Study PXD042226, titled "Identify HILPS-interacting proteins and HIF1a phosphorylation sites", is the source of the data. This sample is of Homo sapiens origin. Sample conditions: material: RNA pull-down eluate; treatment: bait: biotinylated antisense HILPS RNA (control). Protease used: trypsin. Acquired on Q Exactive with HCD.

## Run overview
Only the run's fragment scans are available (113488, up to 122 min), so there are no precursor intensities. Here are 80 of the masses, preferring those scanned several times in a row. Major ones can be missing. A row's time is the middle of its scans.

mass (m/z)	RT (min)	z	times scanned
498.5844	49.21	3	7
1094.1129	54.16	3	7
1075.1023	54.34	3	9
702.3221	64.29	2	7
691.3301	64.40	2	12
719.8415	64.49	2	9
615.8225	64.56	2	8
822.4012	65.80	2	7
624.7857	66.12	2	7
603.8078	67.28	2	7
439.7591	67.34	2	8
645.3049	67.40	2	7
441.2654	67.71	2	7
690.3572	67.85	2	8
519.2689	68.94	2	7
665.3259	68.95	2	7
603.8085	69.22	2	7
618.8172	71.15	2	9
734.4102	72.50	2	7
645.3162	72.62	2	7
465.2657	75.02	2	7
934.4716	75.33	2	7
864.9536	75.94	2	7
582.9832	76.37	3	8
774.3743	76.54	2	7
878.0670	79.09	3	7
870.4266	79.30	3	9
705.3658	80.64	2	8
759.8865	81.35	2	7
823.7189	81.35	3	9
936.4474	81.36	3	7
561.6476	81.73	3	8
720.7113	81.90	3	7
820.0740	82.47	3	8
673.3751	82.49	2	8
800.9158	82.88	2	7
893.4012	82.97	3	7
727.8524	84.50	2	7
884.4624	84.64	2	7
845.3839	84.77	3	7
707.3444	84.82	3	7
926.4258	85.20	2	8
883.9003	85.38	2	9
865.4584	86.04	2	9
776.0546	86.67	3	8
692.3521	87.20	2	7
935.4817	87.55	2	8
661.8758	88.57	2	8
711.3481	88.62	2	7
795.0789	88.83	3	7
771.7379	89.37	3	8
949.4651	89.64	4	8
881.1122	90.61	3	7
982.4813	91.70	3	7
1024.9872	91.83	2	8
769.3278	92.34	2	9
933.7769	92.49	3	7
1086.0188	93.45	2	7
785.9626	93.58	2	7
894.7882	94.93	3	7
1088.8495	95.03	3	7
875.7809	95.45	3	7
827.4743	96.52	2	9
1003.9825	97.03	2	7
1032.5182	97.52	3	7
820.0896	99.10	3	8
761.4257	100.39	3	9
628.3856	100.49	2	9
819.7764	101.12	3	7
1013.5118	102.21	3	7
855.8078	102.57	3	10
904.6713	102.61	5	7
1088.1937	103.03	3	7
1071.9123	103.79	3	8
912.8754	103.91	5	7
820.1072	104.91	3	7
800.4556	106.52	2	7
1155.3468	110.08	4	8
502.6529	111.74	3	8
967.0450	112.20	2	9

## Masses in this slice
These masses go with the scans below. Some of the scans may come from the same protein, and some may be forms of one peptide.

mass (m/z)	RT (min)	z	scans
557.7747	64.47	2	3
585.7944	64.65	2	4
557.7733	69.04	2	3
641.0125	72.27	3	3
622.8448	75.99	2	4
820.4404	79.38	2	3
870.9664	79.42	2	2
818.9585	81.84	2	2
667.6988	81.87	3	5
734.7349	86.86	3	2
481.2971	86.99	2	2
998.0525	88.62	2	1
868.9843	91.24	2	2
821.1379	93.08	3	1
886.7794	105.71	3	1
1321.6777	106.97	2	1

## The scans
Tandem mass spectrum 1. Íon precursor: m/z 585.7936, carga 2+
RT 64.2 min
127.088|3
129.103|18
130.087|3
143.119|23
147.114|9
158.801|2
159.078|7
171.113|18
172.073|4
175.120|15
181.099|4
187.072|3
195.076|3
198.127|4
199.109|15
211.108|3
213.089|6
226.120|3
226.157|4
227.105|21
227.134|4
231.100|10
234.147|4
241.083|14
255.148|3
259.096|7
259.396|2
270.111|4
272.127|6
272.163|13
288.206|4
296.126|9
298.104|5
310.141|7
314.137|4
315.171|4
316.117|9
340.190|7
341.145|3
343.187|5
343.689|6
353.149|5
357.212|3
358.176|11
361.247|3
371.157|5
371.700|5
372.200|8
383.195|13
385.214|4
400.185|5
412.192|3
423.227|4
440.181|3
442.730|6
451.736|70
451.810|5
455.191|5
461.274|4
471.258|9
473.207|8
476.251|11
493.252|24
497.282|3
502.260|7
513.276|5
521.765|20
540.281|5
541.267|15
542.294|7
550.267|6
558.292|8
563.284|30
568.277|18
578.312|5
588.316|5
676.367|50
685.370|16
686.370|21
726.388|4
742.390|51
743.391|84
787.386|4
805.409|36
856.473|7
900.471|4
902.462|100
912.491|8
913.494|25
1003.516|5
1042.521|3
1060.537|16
ID: EEGIGPE(+57.02)NLR
Certainty: low, 40%
Not ruled out: none
Protein: Acetyl-CoA carboxylase 1 (ACACA, Q13085), if the peptide is right
Marked peaks:
175.12,y1 +R
288.21,y2 +L
588.32,y4 +E(+57.02)N
685.37,y5 +P
343.19,y5++
742.39,y6 +G
371.70,y6++
912.49,y8 +GI
259.10,b2 +EE
316.12,b3 +G
241.08,b2-H2O
298.10,b3-H2O
231.10,a2

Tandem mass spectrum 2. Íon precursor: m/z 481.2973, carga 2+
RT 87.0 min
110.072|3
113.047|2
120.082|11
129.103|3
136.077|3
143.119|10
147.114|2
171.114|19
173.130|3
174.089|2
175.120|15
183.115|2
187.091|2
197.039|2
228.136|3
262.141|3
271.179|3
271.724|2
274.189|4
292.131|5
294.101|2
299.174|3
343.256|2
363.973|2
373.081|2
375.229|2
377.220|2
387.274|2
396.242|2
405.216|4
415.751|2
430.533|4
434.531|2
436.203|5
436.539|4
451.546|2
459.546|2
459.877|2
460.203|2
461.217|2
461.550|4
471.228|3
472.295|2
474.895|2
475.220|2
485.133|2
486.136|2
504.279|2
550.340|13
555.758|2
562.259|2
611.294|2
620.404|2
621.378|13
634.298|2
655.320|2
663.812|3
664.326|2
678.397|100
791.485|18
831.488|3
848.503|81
ID: IGIGAYLVR
Certainty: very high, 99%
Not ruled out: none
Protein: Acetyl-CoA carboxylase 1 (ACACA, Q13085) (or a close relative)
Marked peaks:
175.12,y1 +R
274.19,y2 +V
387.27,y3 +L
550.34,y4 +Y
621.38,y5 +A
678.40,y6 +G
791.49,y7 +I
396.24,y7++
848.50,y8 +G
171.11,b2 +IG
143.12,a2
472.30,precursor-H2O++
228.14,internal GIG
292.13,internal GAY
299.17,internal GIGA
405.22,internal IGAY
136.08,immonium Y

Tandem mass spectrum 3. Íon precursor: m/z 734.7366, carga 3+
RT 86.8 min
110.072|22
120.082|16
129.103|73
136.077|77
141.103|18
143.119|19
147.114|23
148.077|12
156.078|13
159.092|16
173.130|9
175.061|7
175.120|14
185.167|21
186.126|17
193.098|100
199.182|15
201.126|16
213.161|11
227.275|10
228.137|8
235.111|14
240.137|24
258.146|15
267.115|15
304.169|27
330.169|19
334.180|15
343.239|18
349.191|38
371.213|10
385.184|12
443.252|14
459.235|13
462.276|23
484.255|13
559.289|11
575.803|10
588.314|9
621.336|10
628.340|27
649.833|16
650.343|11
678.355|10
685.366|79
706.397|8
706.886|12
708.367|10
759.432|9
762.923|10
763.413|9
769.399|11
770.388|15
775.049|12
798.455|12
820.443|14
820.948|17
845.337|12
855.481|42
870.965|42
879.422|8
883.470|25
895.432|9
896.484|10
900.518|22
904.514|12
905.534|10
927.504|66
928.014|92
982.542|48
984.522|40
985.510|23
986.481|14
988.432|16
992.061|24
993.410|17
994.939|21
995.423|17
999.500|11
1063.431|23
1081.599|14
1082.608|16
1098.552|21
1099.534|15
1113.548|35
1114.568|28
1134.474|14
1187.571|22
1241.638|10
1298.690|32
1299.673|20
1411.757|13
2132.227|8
ID: (+57.02)-YKITDIIGKEEGIGPENLR
Certainty: low, 45%
Not ruled out: YK(+57.02)ITDIIGKEEGIGPENLR (very low, 25%)
Same sequence; the site is what is uncertain.
Protein: Acetyl-CoA carboxylase 1 (ACACA, Q13085), if the peptide is right
Marked peaks under the best match:
175.12,y1 +R
628.34,y5
685.37,y6 +G
798.46,y7 +I
855.48,y8 +G
984.52,y9 +E
1113.55,y10 +E
1241.64,y11 +K
621.34,y11++
1298.69,y12 +G
649.83,y12++
1411.76,y13 +I
706.40,y13++
762.92,y14++ +I
820.44,y15++ +D
870.97,y16++ +T
927.50,y17++ +I
349.19,b2 +(+57.02)-YK
462.28,b3 +I
678.36,b5 +TD
904.51,b7 +II
759.43,b13++
334.18,y6-H2O++
484.26,y9-NH3++
982.54,y18-H2O++
193.10,a1
186.13,internal GK
228.14,internal NL
240.14,internal KE-H2O
258.15,internal KE
330.17,internal ITD
443.25,internal ITDI
136.08,immonium Y
820.95,y15++ M+1

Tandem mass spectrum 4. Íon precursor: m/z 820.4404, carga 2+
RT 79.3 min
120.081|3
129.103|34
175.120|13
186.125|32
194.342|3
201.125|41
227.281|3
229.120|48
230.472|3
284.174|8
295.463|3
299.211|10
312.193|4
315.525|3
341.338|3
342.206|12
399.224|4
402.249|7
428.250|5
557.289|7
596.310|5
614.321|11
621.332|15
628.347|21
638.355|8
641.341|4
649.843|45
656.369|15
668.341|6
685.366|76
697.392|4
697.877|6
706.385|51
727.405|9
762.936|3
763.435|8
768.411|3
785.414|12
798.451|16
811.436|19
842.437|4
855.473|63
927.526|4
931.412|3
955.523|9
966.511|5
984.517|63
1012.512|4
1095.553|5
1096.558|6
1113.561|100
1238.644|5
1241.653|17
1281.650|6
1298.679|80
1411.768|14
ID: DIIGKEEGIGPENLR
Certainty: very high, 99%
Not ruled out: none
Protein: Acetyl-CoA carboxylase 1 (ACACA, Q13085)
Marked peaks:
175.12,y1 +R
402.25,y3 +NL
628.35,y5 +PE
685.37,y6 +G
798.45,y7 +I
855.47,y8 +G
984.52,y9 +E
1113.56,y10 +E
557.29,y10++
1241.65,y11 +K
621.33,y11++
1298.68,y12 +G
649.84,y12++
1411.77,y13 +I
706.39,y13++
762.94,y14++ +I
229.12,b2 +DI
342.21,b3 +I
399.22,b4 +G
656.37,b6 +KE
785.41,b7 +E
842.44,b8 +G
955.52,b9 +I
1238.64,b12 +GPE
668.34,y6-NH3
966.51,y9-H2O
1095.55,y10-H2O
1281.65,y12-NH3
641.34,y12-NH3++
697.39,y13-H2O++
697.88,y13-NH3++
638.36,b6-H2O
201.13,a2
927.53,a9
811.44,precursor-H2O++
186.13,internal GK
299.21,internal IGK
428.25,internal IGKE
1096.56,y10-H2O M+1

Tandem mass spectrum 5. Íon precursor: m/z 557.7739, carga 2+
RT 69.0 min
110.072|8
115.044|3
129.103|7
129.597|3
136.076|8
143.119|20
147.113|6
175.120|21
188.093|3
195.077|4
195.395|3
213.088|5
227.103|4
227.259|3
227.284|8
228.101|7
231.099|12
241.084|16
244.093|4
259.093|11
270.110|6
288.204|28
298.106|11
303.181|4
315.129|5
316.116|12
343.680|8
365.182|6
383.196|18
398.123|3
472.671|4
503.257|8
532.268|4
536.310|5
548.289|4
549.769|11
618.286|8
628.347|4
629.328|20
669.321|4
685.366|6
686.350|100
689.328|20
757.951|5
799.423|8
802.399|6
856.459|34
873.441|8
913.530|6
ID: EEGIGPEN(+0.98)LR
Certainty: very high, 98%
Not ruled out: none
Protein: Acetyl-CoA carboxylase 1 (ACACA, Q13085)
Marked peaks:
175.12,y1 +R
288.20,y2 +L
629.33,y5 +PEN(+0.98)
686.35,y6 +G
343.68,y6++
856.46,y8 +GI
259.09,b2 +EE
316.12,b3 +G
669.32,y6-NH3
241.08,b2-H2O
298.11,b3-H2O
231.10,a2
227.10,internal PE

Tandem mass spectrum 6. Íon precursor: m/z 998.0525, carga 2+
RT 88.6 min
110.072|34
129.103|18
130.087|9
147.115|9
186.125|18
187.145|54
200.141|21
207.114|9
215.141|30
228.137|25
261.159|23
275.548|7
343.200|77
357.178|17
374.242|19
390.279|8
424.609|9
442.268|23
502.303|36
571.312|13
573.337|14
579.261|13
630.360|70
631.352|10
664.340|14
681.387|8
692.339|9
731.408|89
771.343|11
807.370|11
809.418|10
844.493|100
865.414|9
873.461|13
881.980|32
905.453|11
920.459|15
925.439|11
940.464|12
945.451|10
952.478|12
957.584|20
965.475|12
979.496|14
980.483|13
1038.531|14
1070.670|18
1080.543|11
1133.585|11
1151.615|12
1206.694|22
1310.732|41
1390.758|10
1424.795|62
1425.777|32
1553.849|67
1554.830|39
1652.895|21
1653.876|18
ID: TIQVENSH(+15.99)LILTGAGALNK
Certainty: moderate, 75%
Not ruled out: none
Protein: Acetyl-CoA carboxylase 1 (ACACA, Q13085), if the peptide is right
Marked peaks:
147.12,y1 +K
261.16,y2 +N
374.24,y3 +L
502.30,y5 +GA
573.34,y6 +A
630.36,y7 +G
731.41,y8 +T
844.49,y9 +L
957.58,y10 +I
1070.67,y11 +L
1310.73,y13 +SH(+15.99)
1424.80,y14 +N
1553.85,y15 +E
1652.90,y16 +V
215.14,b2 +TI
343.20,b3 +Q
442.27,b4 +V
571.31,b5 +E
925.44,b8 +NSH(+15.99)
1038.53,b9 +L
1151.62,b10 +I
129.10,y1-H2O
130.09,y1-NH3
1206.69,y12-NH3
881.98,y17-H2O++
1133.59,b10-H2O
187.15,a2
200.14,internal QV-CO
228.14,internal QV
357.18,internal QVE
110.07,immonium H

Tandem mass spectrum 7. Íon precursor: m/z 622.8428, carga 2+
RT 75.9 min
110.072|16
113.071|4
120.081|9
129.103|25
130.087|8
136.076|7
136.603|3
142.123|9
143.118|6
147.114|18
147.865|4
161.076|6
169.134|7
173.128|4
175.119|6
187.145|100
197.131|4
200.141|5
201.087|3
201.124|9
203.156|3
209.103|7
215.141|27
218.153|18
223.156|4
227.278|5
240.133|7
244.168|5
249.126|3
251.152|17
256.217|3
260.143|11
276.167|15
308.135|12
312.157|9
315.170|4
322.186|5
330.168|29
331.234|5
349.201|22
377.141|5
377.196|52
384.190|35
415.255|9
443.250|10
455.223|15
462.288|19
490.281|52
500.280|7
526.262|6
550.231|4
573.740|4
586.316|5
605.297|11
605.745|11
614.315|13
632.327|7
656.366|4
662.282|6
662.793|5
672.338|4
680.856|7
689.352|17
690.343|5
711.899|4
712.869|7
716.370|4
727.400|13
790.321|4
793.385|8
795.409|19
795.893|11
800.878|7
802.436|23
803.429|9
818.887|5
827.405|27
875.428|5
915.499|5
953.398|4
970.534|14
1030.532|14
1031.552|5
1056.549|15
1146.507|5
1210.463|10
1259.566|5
ID: ITDIIGKEEGIG
Certainty: very high, 99%
Not ruled out: none
Protein: Acetyl-CoA carboxylase 1 (ACACA, Q13085)
Marked peaks:
632.33,y6
689.35,y7 +G
802.44,y8 +I
915.50,y9 +I
1030.53,y10 +D
215.14,b2 +IT
330.17,b3 +D
443.25,b4 +I
500.28,b9++
1056.55,b10 +G
197.13,b2-H2O
312.16,b3-H2O
187.15,a2
415.26,a4
614.32,precursor-NH3++
315.17,internal GKE

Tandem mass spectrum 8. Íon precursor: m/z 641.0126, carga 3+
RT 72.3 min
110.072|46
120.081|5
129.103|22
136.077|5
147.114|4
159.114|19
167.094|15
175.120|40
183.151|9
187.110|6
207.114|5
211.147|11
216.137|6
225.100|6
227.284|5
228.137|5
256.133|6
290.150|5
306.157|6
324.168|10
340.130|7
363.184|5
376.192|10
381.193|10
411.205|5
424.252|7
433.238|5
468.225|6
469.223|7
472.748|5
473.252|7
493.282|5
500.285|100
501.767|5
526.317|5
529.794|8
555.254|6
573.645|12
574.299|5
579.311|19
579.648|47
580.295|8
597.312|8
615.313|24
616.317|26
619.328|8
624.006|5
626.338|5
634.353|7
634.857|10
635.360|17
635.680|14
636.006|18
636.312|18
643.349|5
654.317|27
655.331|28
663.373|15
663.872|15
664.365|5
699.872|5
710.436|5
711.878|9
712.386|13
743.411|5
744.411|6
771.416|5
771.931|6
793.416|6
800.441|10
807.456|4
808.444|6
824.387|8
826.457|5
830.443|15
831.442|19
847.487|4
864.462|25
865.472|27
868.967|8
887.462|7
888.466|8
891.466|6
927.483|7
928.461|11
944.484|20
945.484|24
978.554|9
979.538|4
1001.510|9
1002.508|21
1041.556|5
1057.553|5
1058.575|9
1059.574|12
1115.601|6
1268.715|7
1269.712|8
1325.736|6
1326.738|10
ID: SVH(+57.02)SSVPLLNSKDPIDR
Certainty: low, 45%
Not ruled out: (+57.02)-SVHSSVPLLNSKDPIDR (very low, 25%)
Same sequence; the site is what is uncertain.
Protein: Acetyl-CoA carboxylase 1 (ACACA, Q13085), if the peptide is right
Marked peaks under the best match:
175.12,y1 +R
290.15,y2 +D
500.29,y4 +PI
615.31,y5 +D
743.41,y6 +K
830.44,y7 +S
944.48,y8 +N
472.75,y8++
1057.55,y9 +L
634.35,y11++ +PL
187.11,b2 +SV
381.19,b3 +H(+57.02)
468.23,b4 +S
555.25,b5 +S
654.32,b6 +V
376.19,b7++ +P
864.46,b8 +L
597.31,y5-H2O
363.18,b3-H2O
636.31,b6-H2O
807.46,b15-H2O++
159.11,a2
110.07,immonium H
634.86,y11++ M+1
865.47,b8 M+1
945.48,y8 M+1

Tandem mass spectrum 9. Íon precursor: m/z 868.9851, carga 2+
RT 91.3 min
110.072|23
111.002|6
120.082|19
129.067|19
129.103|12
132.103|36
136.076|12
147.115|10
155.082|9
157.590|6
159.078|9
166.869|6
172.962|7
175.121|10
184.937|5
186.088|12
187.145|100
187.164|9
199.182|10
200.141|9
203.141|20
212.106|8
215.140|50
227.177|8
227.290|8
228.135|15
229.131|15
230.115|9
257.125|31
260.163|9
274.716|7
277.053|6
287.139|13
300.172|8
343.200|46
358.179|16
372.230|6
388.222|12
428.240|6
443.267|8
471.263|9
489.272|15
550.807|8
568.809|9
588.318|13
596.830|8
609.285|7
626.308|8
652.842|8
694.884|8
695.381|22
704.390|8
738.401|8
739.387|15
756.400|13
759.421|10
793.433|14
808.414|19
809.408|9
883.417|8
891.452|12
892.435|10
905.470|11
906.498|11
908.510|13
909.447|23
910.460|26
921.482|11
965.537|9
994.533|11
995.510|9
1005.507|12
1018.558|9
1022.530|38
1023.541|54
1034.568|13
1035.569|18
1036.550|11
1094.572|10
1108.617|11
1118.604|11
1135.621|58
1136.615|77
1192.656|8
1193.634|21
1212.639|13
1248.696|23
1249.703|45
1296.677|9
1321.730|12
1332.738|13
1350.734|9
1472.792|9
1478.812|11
ID: TIQVENSHLILTGAGAL
Certainty: very high, 99%
Not ruled out: none
Protein: Acetyl-CoA carboxylase 1 (ACACA, Q13085)
Marked peaks:
132.10,y1 +L
203.14,y2 +A
260.16,y3 +G
388.22,y5 +GA
489.27,y6 +T
215.14,b2 +TI
343.20,b3 +Q
909.45,b8
1022.53,b9 +L
1135.62,b10 +I
1248.70,b11 +L
471.26,y6-H2O
1005.51,b9-NH3
1118.60,b10-NH3
1332.74,b12-NH3
694.88,b13-H2O++
695.38,b13-NH3++
187.15,a2
994.53,a9
186.09,internal GAG
212.11,internal TGA-H2O
230.12,internal TGA
257.13,internal GAGA
287.14,internal TGAG
110.07,immonium H
1136.62,b10 M+1

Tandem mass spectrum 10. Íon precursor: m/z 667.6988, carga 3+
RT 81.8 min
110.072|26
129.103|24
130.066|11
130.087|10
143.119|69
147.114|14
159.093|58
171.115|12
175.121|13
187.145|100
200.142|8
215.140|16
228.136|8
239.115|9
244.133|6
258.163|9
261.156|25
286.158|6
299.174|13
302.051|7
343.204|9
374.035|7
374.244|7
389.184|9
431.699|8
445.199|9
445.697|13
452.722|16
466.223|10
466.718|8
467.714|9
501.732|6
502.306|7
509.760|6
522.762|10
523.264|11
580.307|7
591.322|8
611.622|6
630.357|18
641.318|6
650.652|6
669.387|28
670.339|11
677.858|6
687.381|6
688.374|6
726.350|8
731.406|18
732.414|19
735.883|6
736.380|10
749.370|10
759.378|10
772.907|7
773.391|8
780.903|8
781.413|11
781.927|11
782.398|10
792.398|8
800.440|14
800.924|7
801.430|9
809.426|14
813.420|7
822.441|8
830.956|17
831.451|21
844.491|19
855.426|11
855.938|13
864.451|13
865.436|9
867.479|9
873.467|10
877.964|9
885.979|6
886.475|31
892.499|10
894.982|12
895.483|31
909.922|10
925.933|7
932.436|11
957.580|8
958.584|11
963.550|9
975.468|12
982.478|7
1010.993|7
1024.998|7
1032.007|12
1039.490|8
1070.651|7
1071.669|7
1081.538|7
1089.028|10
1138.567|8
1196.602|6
ID: TIQVENSHLILTGAGALNK with a sodium ion in place of a proton (+21.982 Da); the site is not settled
Certainty: high, 90%
Not ruled out: none
Protein: Acetyl-CoA carboxylase 1 (ACACA, Q13085)
Marked peaks:
147.11,y1 +K
261.16,y2 +N
374.24,y3 +L
502.31,y5 +GA
630.36,y7 +GA
731.41,y8 +T
844.49,y9 +L
957.58,y10 +I
1070.65,y11 +L
215.14,b2 +TI
343.20,b3 +Q
466.22,b8++
522.76,b9++ +L
129.10,y1-H2O
130.09,y1-NH3
244.13,y2-NH3
677.86,b12-NH3++
187.15,a2
299.17,internal ALN
110.07,immonium H
523.26,b9++ M+1

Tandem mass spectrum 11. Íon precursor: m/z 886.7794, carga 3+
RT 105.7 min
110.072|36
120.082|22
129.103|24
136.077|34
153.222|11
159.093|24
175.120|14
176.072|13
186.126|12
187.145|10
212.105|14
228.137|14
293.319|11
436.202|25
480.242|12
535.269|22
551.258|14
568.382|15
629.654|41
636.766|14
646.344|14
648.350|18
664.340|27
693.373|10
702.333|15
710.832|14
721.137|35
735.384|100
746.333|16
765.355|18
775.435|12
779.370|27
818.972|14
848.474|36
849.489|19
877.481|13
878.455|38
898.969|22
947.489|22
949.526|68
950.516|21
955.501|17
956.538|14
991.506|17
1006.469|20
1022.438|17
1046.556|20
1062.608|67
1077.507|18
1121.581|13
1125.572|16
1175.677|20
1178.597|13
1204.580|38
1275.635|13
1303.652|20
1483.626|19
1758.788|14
ID: GSGM(+15.99)IAGESSLAYNEIITISLVTC(+57.02)R
Certainty: high, 90%
Not ruled out: none
Protein: Acetyl-CoA carboxylase 1 (ACACA, Q13085)
Marked peaks:
175.12,y1 +R
436.20,y3 +TC(+57.02)
535.27,y4 +V
648.35,y5 +L
735.38,y6 +S
848.47,y7 +I
949.53,y8 +T
1062.61,y9 +I
1175.68,y10 +I
1006.47,b11
1077.51,b12 +A
1483.63,b15 +YNE
136.08,immonium Y

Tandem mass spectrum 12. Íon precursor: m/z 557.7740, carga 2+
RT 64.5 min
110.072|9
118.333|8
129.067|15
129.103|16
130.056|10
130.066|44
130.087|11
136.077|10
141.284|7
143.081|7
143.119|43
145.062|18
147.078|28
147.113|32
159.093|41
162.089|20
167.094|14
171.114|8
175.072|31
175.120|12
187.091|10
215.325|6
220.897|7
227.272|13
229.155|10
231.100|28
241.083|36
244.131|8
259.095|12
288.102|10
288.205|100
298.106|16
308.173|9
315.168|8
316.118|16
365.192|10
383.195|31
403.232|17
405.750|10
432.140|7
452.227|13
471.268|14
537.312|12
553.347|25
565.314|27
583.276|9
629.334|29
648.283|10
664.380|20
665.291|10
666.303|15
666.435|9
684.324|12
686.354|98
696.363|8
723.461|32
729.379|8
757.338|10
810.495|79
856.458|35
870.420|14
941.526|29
The same precursor as scan 5, but 5 min earlier. Recurring here: that scan's b2, b3, y1, y2, y5, y6 and y8.
ID: EEGIGPEN(+0.98)LR
Certainty: very high, 99%
Not ruled out: none
Protein: Acetyl-CoA carboxylase 1 (ACACA, Q13085)
Marked peaks:
175.12,y1 +R
288.21,y2 +L
403.23,y3 +N(+0.98)
629.33,y5 +PE
315.17,y5++
686.35,y6 +G
856.46,y8 +GI
259.10,b2 +EE
316.12,b3 +G
583.28,b6 +IGP
241.08,b2-H2O
298.11,b3-H2O
231.10,a2

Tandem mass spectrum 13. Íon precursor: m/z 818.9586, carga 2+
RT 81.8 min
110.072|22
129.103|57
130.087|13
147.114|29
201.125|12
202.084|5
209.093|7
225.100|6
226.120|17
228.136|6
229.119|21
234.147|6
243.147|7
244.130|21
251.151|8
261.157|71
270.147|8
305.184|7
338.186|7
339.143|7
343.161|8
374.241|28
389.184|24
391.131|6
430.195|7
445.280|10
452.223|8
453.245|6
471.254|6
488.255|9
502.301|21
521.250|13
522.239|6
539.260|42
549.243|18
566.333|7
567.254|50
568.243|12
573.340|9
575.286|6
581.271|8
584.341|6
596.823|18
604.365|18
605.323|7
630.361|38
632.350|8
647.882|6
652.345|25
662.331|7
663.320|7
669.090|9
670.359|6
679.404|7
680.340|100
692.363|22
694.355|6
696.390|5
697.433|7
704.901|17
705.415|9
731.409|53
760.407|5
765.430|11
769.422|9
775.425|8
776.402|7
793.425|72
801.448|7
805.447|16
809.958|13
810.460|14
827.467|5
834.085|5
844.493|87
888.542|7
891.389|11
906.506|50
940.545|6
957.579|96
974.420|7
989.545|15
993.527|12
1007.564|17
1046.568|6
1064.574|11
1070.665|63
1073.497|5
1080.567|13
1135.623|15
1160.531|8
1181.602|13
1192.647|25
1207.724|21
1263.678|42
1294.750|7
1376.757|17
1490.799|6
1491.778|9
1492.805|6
Compared with scan 10, this peptide measures about 364.17 Da lighter. Shared peaks include scan 10's y2, y3, y5, y7, y8, y9, y10 and y11.
ID: VENSHLILTGAGALNK
Certainty: very high, 99%
Not ruled out: none
Protein: Acetyl-CoA carboxylase 1 (ACACA, Q13085)
Marked peaks:
147.11,y1 +K
261.16,y2 +N
374.24,y3 +L
445.28,y4 +A
502.30,y5 +G
573.34,y6 +A
630.36,y7 +G
731.41,y8 +T
844.49,y9 +L
957.58,y10 +I
1070.67,y11 +L
1207.72,y12 +H
604.37,y12++
1294.75,y13 +S
647.88,y13++
704.90,y14++ +N
769.42,y15++ +E
229.12,b2 +VE
343.16,b3 +N
430.20,b4 +S
567.25,b5 +H
680.34,b6 +L
793.43,b7 +I
906.51,b8 +L
1007.56,b9 +T
1064.57,b10 +G
1135.62,b11 +A
1192.65,b12 +G
596.82,b12++
1263.68,b13 +A
1376.76,b14 +L
1490.80,b15 +N
129.10,y1-H2O
130.09,y1-NH3
243.15,y2-H2O
244.13,y2-NH3
827.47,y9-NH3
940.55,y10-NH3
696.39,y14-NH3++
549.24,b5-H2O
662.33,b6-H2O
663.32,b6-NH3
776.40,b7-NH3
989.55,b9-H2O
1046.57,b10-H2O
201.13,a2
539.26,a5
652.35,a6
765.43,a7
809.96,precursor-H2O++
202.08,internal NS
225.10,internal SH
228.14,internal LN
251.15,internal HL
338.19,internal SHL
339.14,internal NSH
110.07,immonium H
810.46,precursor-H2O++ M+1

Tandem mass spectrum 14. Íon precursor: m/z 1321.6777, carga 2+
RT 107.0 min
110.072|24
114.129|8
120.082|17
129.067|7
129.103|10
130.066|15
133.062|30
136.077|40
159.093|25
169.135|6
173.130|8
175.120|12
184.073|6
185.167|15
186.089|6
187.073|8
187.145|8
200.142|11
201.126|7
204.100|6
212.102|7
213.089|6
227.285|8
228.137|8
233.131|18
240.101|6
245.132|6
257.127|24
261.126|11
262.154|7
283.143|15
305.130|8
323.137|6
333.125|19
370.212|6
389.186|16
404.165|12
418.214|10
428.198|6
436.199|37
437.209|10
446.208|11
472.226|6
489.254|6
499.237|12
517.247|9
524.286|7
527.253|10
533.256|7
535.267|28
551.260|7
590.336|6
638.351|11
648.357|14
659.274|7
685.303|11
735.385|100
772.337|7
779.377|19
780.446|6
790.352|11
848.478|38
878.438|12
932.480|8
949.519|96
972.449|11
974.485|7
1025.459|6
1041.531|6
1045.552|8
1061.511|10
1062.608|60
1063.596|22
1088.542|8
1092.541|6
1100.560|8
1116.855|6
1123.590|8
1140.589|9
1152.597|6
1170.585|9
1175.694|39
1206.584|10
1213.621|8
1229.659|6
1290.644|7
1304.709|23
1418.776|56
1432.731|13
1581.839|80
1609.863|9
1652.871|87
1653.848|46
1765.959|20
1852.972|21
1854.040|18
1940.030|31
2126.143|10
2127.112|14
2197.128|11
Against scan 11, this peptide measures about 15.98 Da lighter. Shared peaks include scan 11's y3, y4, y5, y6, y7, y8, y9 and y10. Shifted by that mass: scan 11's b12 to 1061.51.
ID: GSGMIAGESSLAYNEIITISLVTC(+57.02)R
Certainty: high, 90%
Not ruled out: none
Protein: Acetyl-CoA carboxylase 1 (ACACA, Q13085)
Marked peaks:
175.12,y1 +R
436.20,y3 +TC(+57.02)
535.27,y4 +V
648.36,y5 +L
735.39,y6 +S
848.48,y7 +I
949.52,y8 +T
1062.61,y9 +I
1175.69,y10 +I
1418.78,y12 +NE
1581.84,y13 +Y
1652.87,y14 +A
1765.96,y15 +L
1852.97,y16 +S
1940.03,y17 +S
2197.13,y20 +AGE
333.13,b4
446.21,b5 +I
517.25,b6 +A
790.35,b9 +GES
1061.51,b12 +SLA
932.48,y8-NH3
184.07,b3-H2O
428.20,b5-H2O
499.24,b6-H2O
685.30,b8-H2O
772.34,b9-H2O
972.45,b11-H2O
305.13,a4
418.21,a5
489.25,a6
129.07,internal AG
173.13,internal SL-CO
187.07,internal GE
201.13,internal SL
245.13,internal MI
389.19,internal SGMI
136.08,immonium Y

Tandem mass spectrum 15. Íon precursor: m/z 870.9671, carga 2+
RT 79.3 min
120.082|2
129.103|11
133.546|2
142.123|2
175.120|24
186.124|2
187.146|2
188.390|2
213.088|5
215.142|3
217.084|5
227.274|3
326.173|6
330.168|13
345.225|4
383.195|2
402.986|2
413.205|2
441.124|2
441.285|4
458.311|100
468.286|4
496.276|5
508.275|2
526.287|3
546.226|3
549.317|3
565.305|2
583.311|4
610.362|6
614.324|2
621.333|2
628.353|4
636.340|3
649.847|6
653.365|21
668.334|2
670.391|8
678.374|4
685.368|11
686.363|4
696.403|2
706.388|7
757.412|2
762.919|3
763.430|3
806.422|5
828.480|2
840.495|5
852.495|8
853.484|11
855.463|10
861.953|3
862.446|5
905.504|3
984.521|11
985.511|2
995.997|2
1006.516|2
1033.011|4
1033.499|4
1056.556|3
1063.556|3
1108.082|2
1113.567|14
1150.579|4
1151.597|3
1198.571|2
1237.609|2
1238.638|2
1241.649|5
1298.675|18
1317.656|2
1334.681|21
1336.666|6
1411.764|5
Against scan 4, this peptide measures about 101.05 Da heavier. Recurring here: that scan's y9, y11, y11++, y12, y12++, y13, y13++ and y14++. Shifted by that mass: scan 4's b2 to 330.17 (b3 here), b6 to 757.41 (b7 here), b9 to 1056.56 (b10 here).
ID: TDIIGKEEGIGPENLR
Certainty: very high, 99%
Not ruled out: none
Protein: Acetyl-CoA carboxylase 1 (ACACA, Q13085)
Marked peaks:
175.12,y1 +R
628.35,y5
685.37,y6 +G
855.46,y8 +GI
984.52,y9 +E
1241.65,y11 +KE
621.33,y11++
1298.68,y12 +G
649.85,y12++
1411.76,y13 +I
706.39,y13++
762.92,y14++ +I
217.08,b2 +TD
330.17,b3 +I
757.41,b7
1056.56,b10 +EGI
1113.57,b11 +G
668.33,y6-NH3
610.36,b6-H2O
861.95,precursor-H2O++
862.45,precursor-NH3++

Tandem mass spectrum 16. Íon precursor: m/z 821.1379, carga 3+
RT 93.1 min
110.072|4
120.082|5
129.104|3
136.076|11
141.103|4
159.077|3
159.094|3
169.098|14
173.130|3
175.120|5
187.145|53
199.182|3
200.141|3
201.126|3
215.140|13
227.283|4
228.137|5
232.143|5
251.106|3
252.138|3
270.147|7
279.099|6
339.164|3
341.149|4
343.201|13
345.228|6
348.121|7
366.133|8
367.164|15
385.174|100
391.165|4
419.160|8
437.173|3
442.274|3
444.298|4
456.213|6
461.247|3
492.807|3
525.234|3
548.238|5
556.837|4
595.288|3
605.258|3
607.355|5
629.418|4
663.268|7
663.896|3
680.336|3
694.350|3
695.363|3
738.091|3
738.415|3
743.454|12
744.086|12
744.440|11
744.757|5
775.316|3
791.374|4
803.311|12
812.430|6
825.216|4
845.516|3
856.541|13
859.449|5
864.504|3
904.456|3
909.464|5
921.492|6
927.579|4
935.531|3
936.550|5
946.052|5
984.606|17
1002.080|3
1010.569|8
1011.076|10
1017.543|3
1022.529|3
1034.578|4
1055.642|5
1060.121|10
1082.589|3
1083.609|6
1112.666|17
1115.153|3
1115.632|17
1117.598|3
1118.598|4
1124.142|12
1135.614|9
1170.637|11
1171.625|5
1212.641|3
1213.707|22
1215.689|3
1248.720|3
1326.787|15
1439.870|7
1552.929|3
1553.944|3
Relative to scan 9, this peptide measures about 724.44 Da heavier. The peaks in common include that scan's b2, b3, b8, b9, b10 and b11. Shifted by that mass: that scan's y1 to 856.54 (y7 here), y2 to 927.58 (y8 here), y3 to 984.61 (y9 here), y5 to 1112.67 (y11 here), y6 to 1213.71 (y12 here).
ID: TIQVENSHLILTGAGALNK(+57.02)VLGR
Certainty: high, 90%
Not ruled out: none
Protein: Acetyl-CoA carboxylase 1 (ACACA, Q13085)
Marked peaks:
175.12,y1 +R
232.14,y2 +G
345.23,y3 +L
444.30,y4 +V
629.42,y5 +K(+57.02)
743.45,y6 +N
856.54,y7 +L
927.58,y8 +A
984.61,y9 +G
492.81,y9++
1055.64,y10 +A
1112.67,y11 +G
556.84,y11++
1213.71,y12 +T
607.36,y12++
1326.79,y13 +L
663.90,y13++
1439.87,y14 +I
1552.93,y15 +L
845.52,y16++ +H
946.05,y18++ +NS
1010.57,y19++ +E
1060.12,y20++ +V
1124.14,y21++ +Q
215.14,b2 +TI
343.20,b3 +Q
442.27,b4 +V
909.46,b8
1022.53,b9 +L
1135.61,b10 +I
1248.72,b11 +L
1115.63,b21++
1002.08,y19-NH3++
1115.15,y21-H2O++
1117.60,b10-H2O
1118.60,b10-NH3
695.36,b13-NH3++
187.15,a2
159.08,internal TG
200.14,internal QV-CO
228.14,internal QV
110.07,immonium H
1011.08,y19++ M+1
1553.94,y15 M+1

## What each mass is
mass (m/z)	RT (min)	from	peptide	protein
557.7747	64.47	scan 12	EEGIGPEN(+0.98)LR	ACACA
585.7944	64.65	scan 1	EEGIGPE(+57.02)NLR (only a guess)	ACACA, if the peptide is right
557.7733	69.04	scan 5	EEGIGPEN(+0.98)LR	ACACA
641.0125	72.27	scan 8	SVH(+57.02)SSVPLLNSKDPIDR (only a guess)	ACACA, if the peptide is right
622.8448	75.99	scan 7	ITDIIGKEEGIG	ACACA
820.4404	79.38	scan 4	DIIGKEEGIGPENLR	ACACA
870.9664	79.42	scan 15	TDIIGKEEGIGPENLR	ACACA
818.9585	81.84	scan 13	VENSHLILTGAGALNK	ACACA
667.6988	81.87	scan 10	TIQVENSHLILTGAGALNK with a sodium ion in place of a proton (+21.982 Da); the site is not settled	ACACA
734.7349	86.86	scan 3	(+57.02)-YKITDIIGKEEGIGPENLR (only a guess)	ACACA, if the peptide is right
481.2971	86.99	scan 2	IGIGAYLVR	ACACA (or a close relative)
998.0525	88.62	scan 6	TIQVENSH(+15.99)LILTGAGALNK (uncertain)	ACACA, if the peptide is right
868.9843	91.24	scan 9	TIQVENSHLILTGAGAL	ACACA
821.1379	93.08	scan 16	TIQVENSHLILTGAGALNK(+57.02)VLGR	ACACA
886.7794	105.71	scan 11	GSGM(+15.99)IAGESSLAYNEIITISLVTC(+57.02)R	ACACA
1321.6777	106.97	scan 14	GSGMIAGESSLAYNEIITISLVTC(+57.02)R	ACACA

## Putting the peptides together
- Scans 2, 4, 5, 7, 9, 10, 11, 12, 13, 14, 15 and 16: 10 peptides of Acetyl-CoA carboxylase 1 (ACACA, Q13085). These scans cover residues 1782-1823, 1825-1833 and 1838-1860 of its 2346 residues. 1 of the peptides could also come from a close relative. Scans 1, 3, 6 and 8 may belong here too.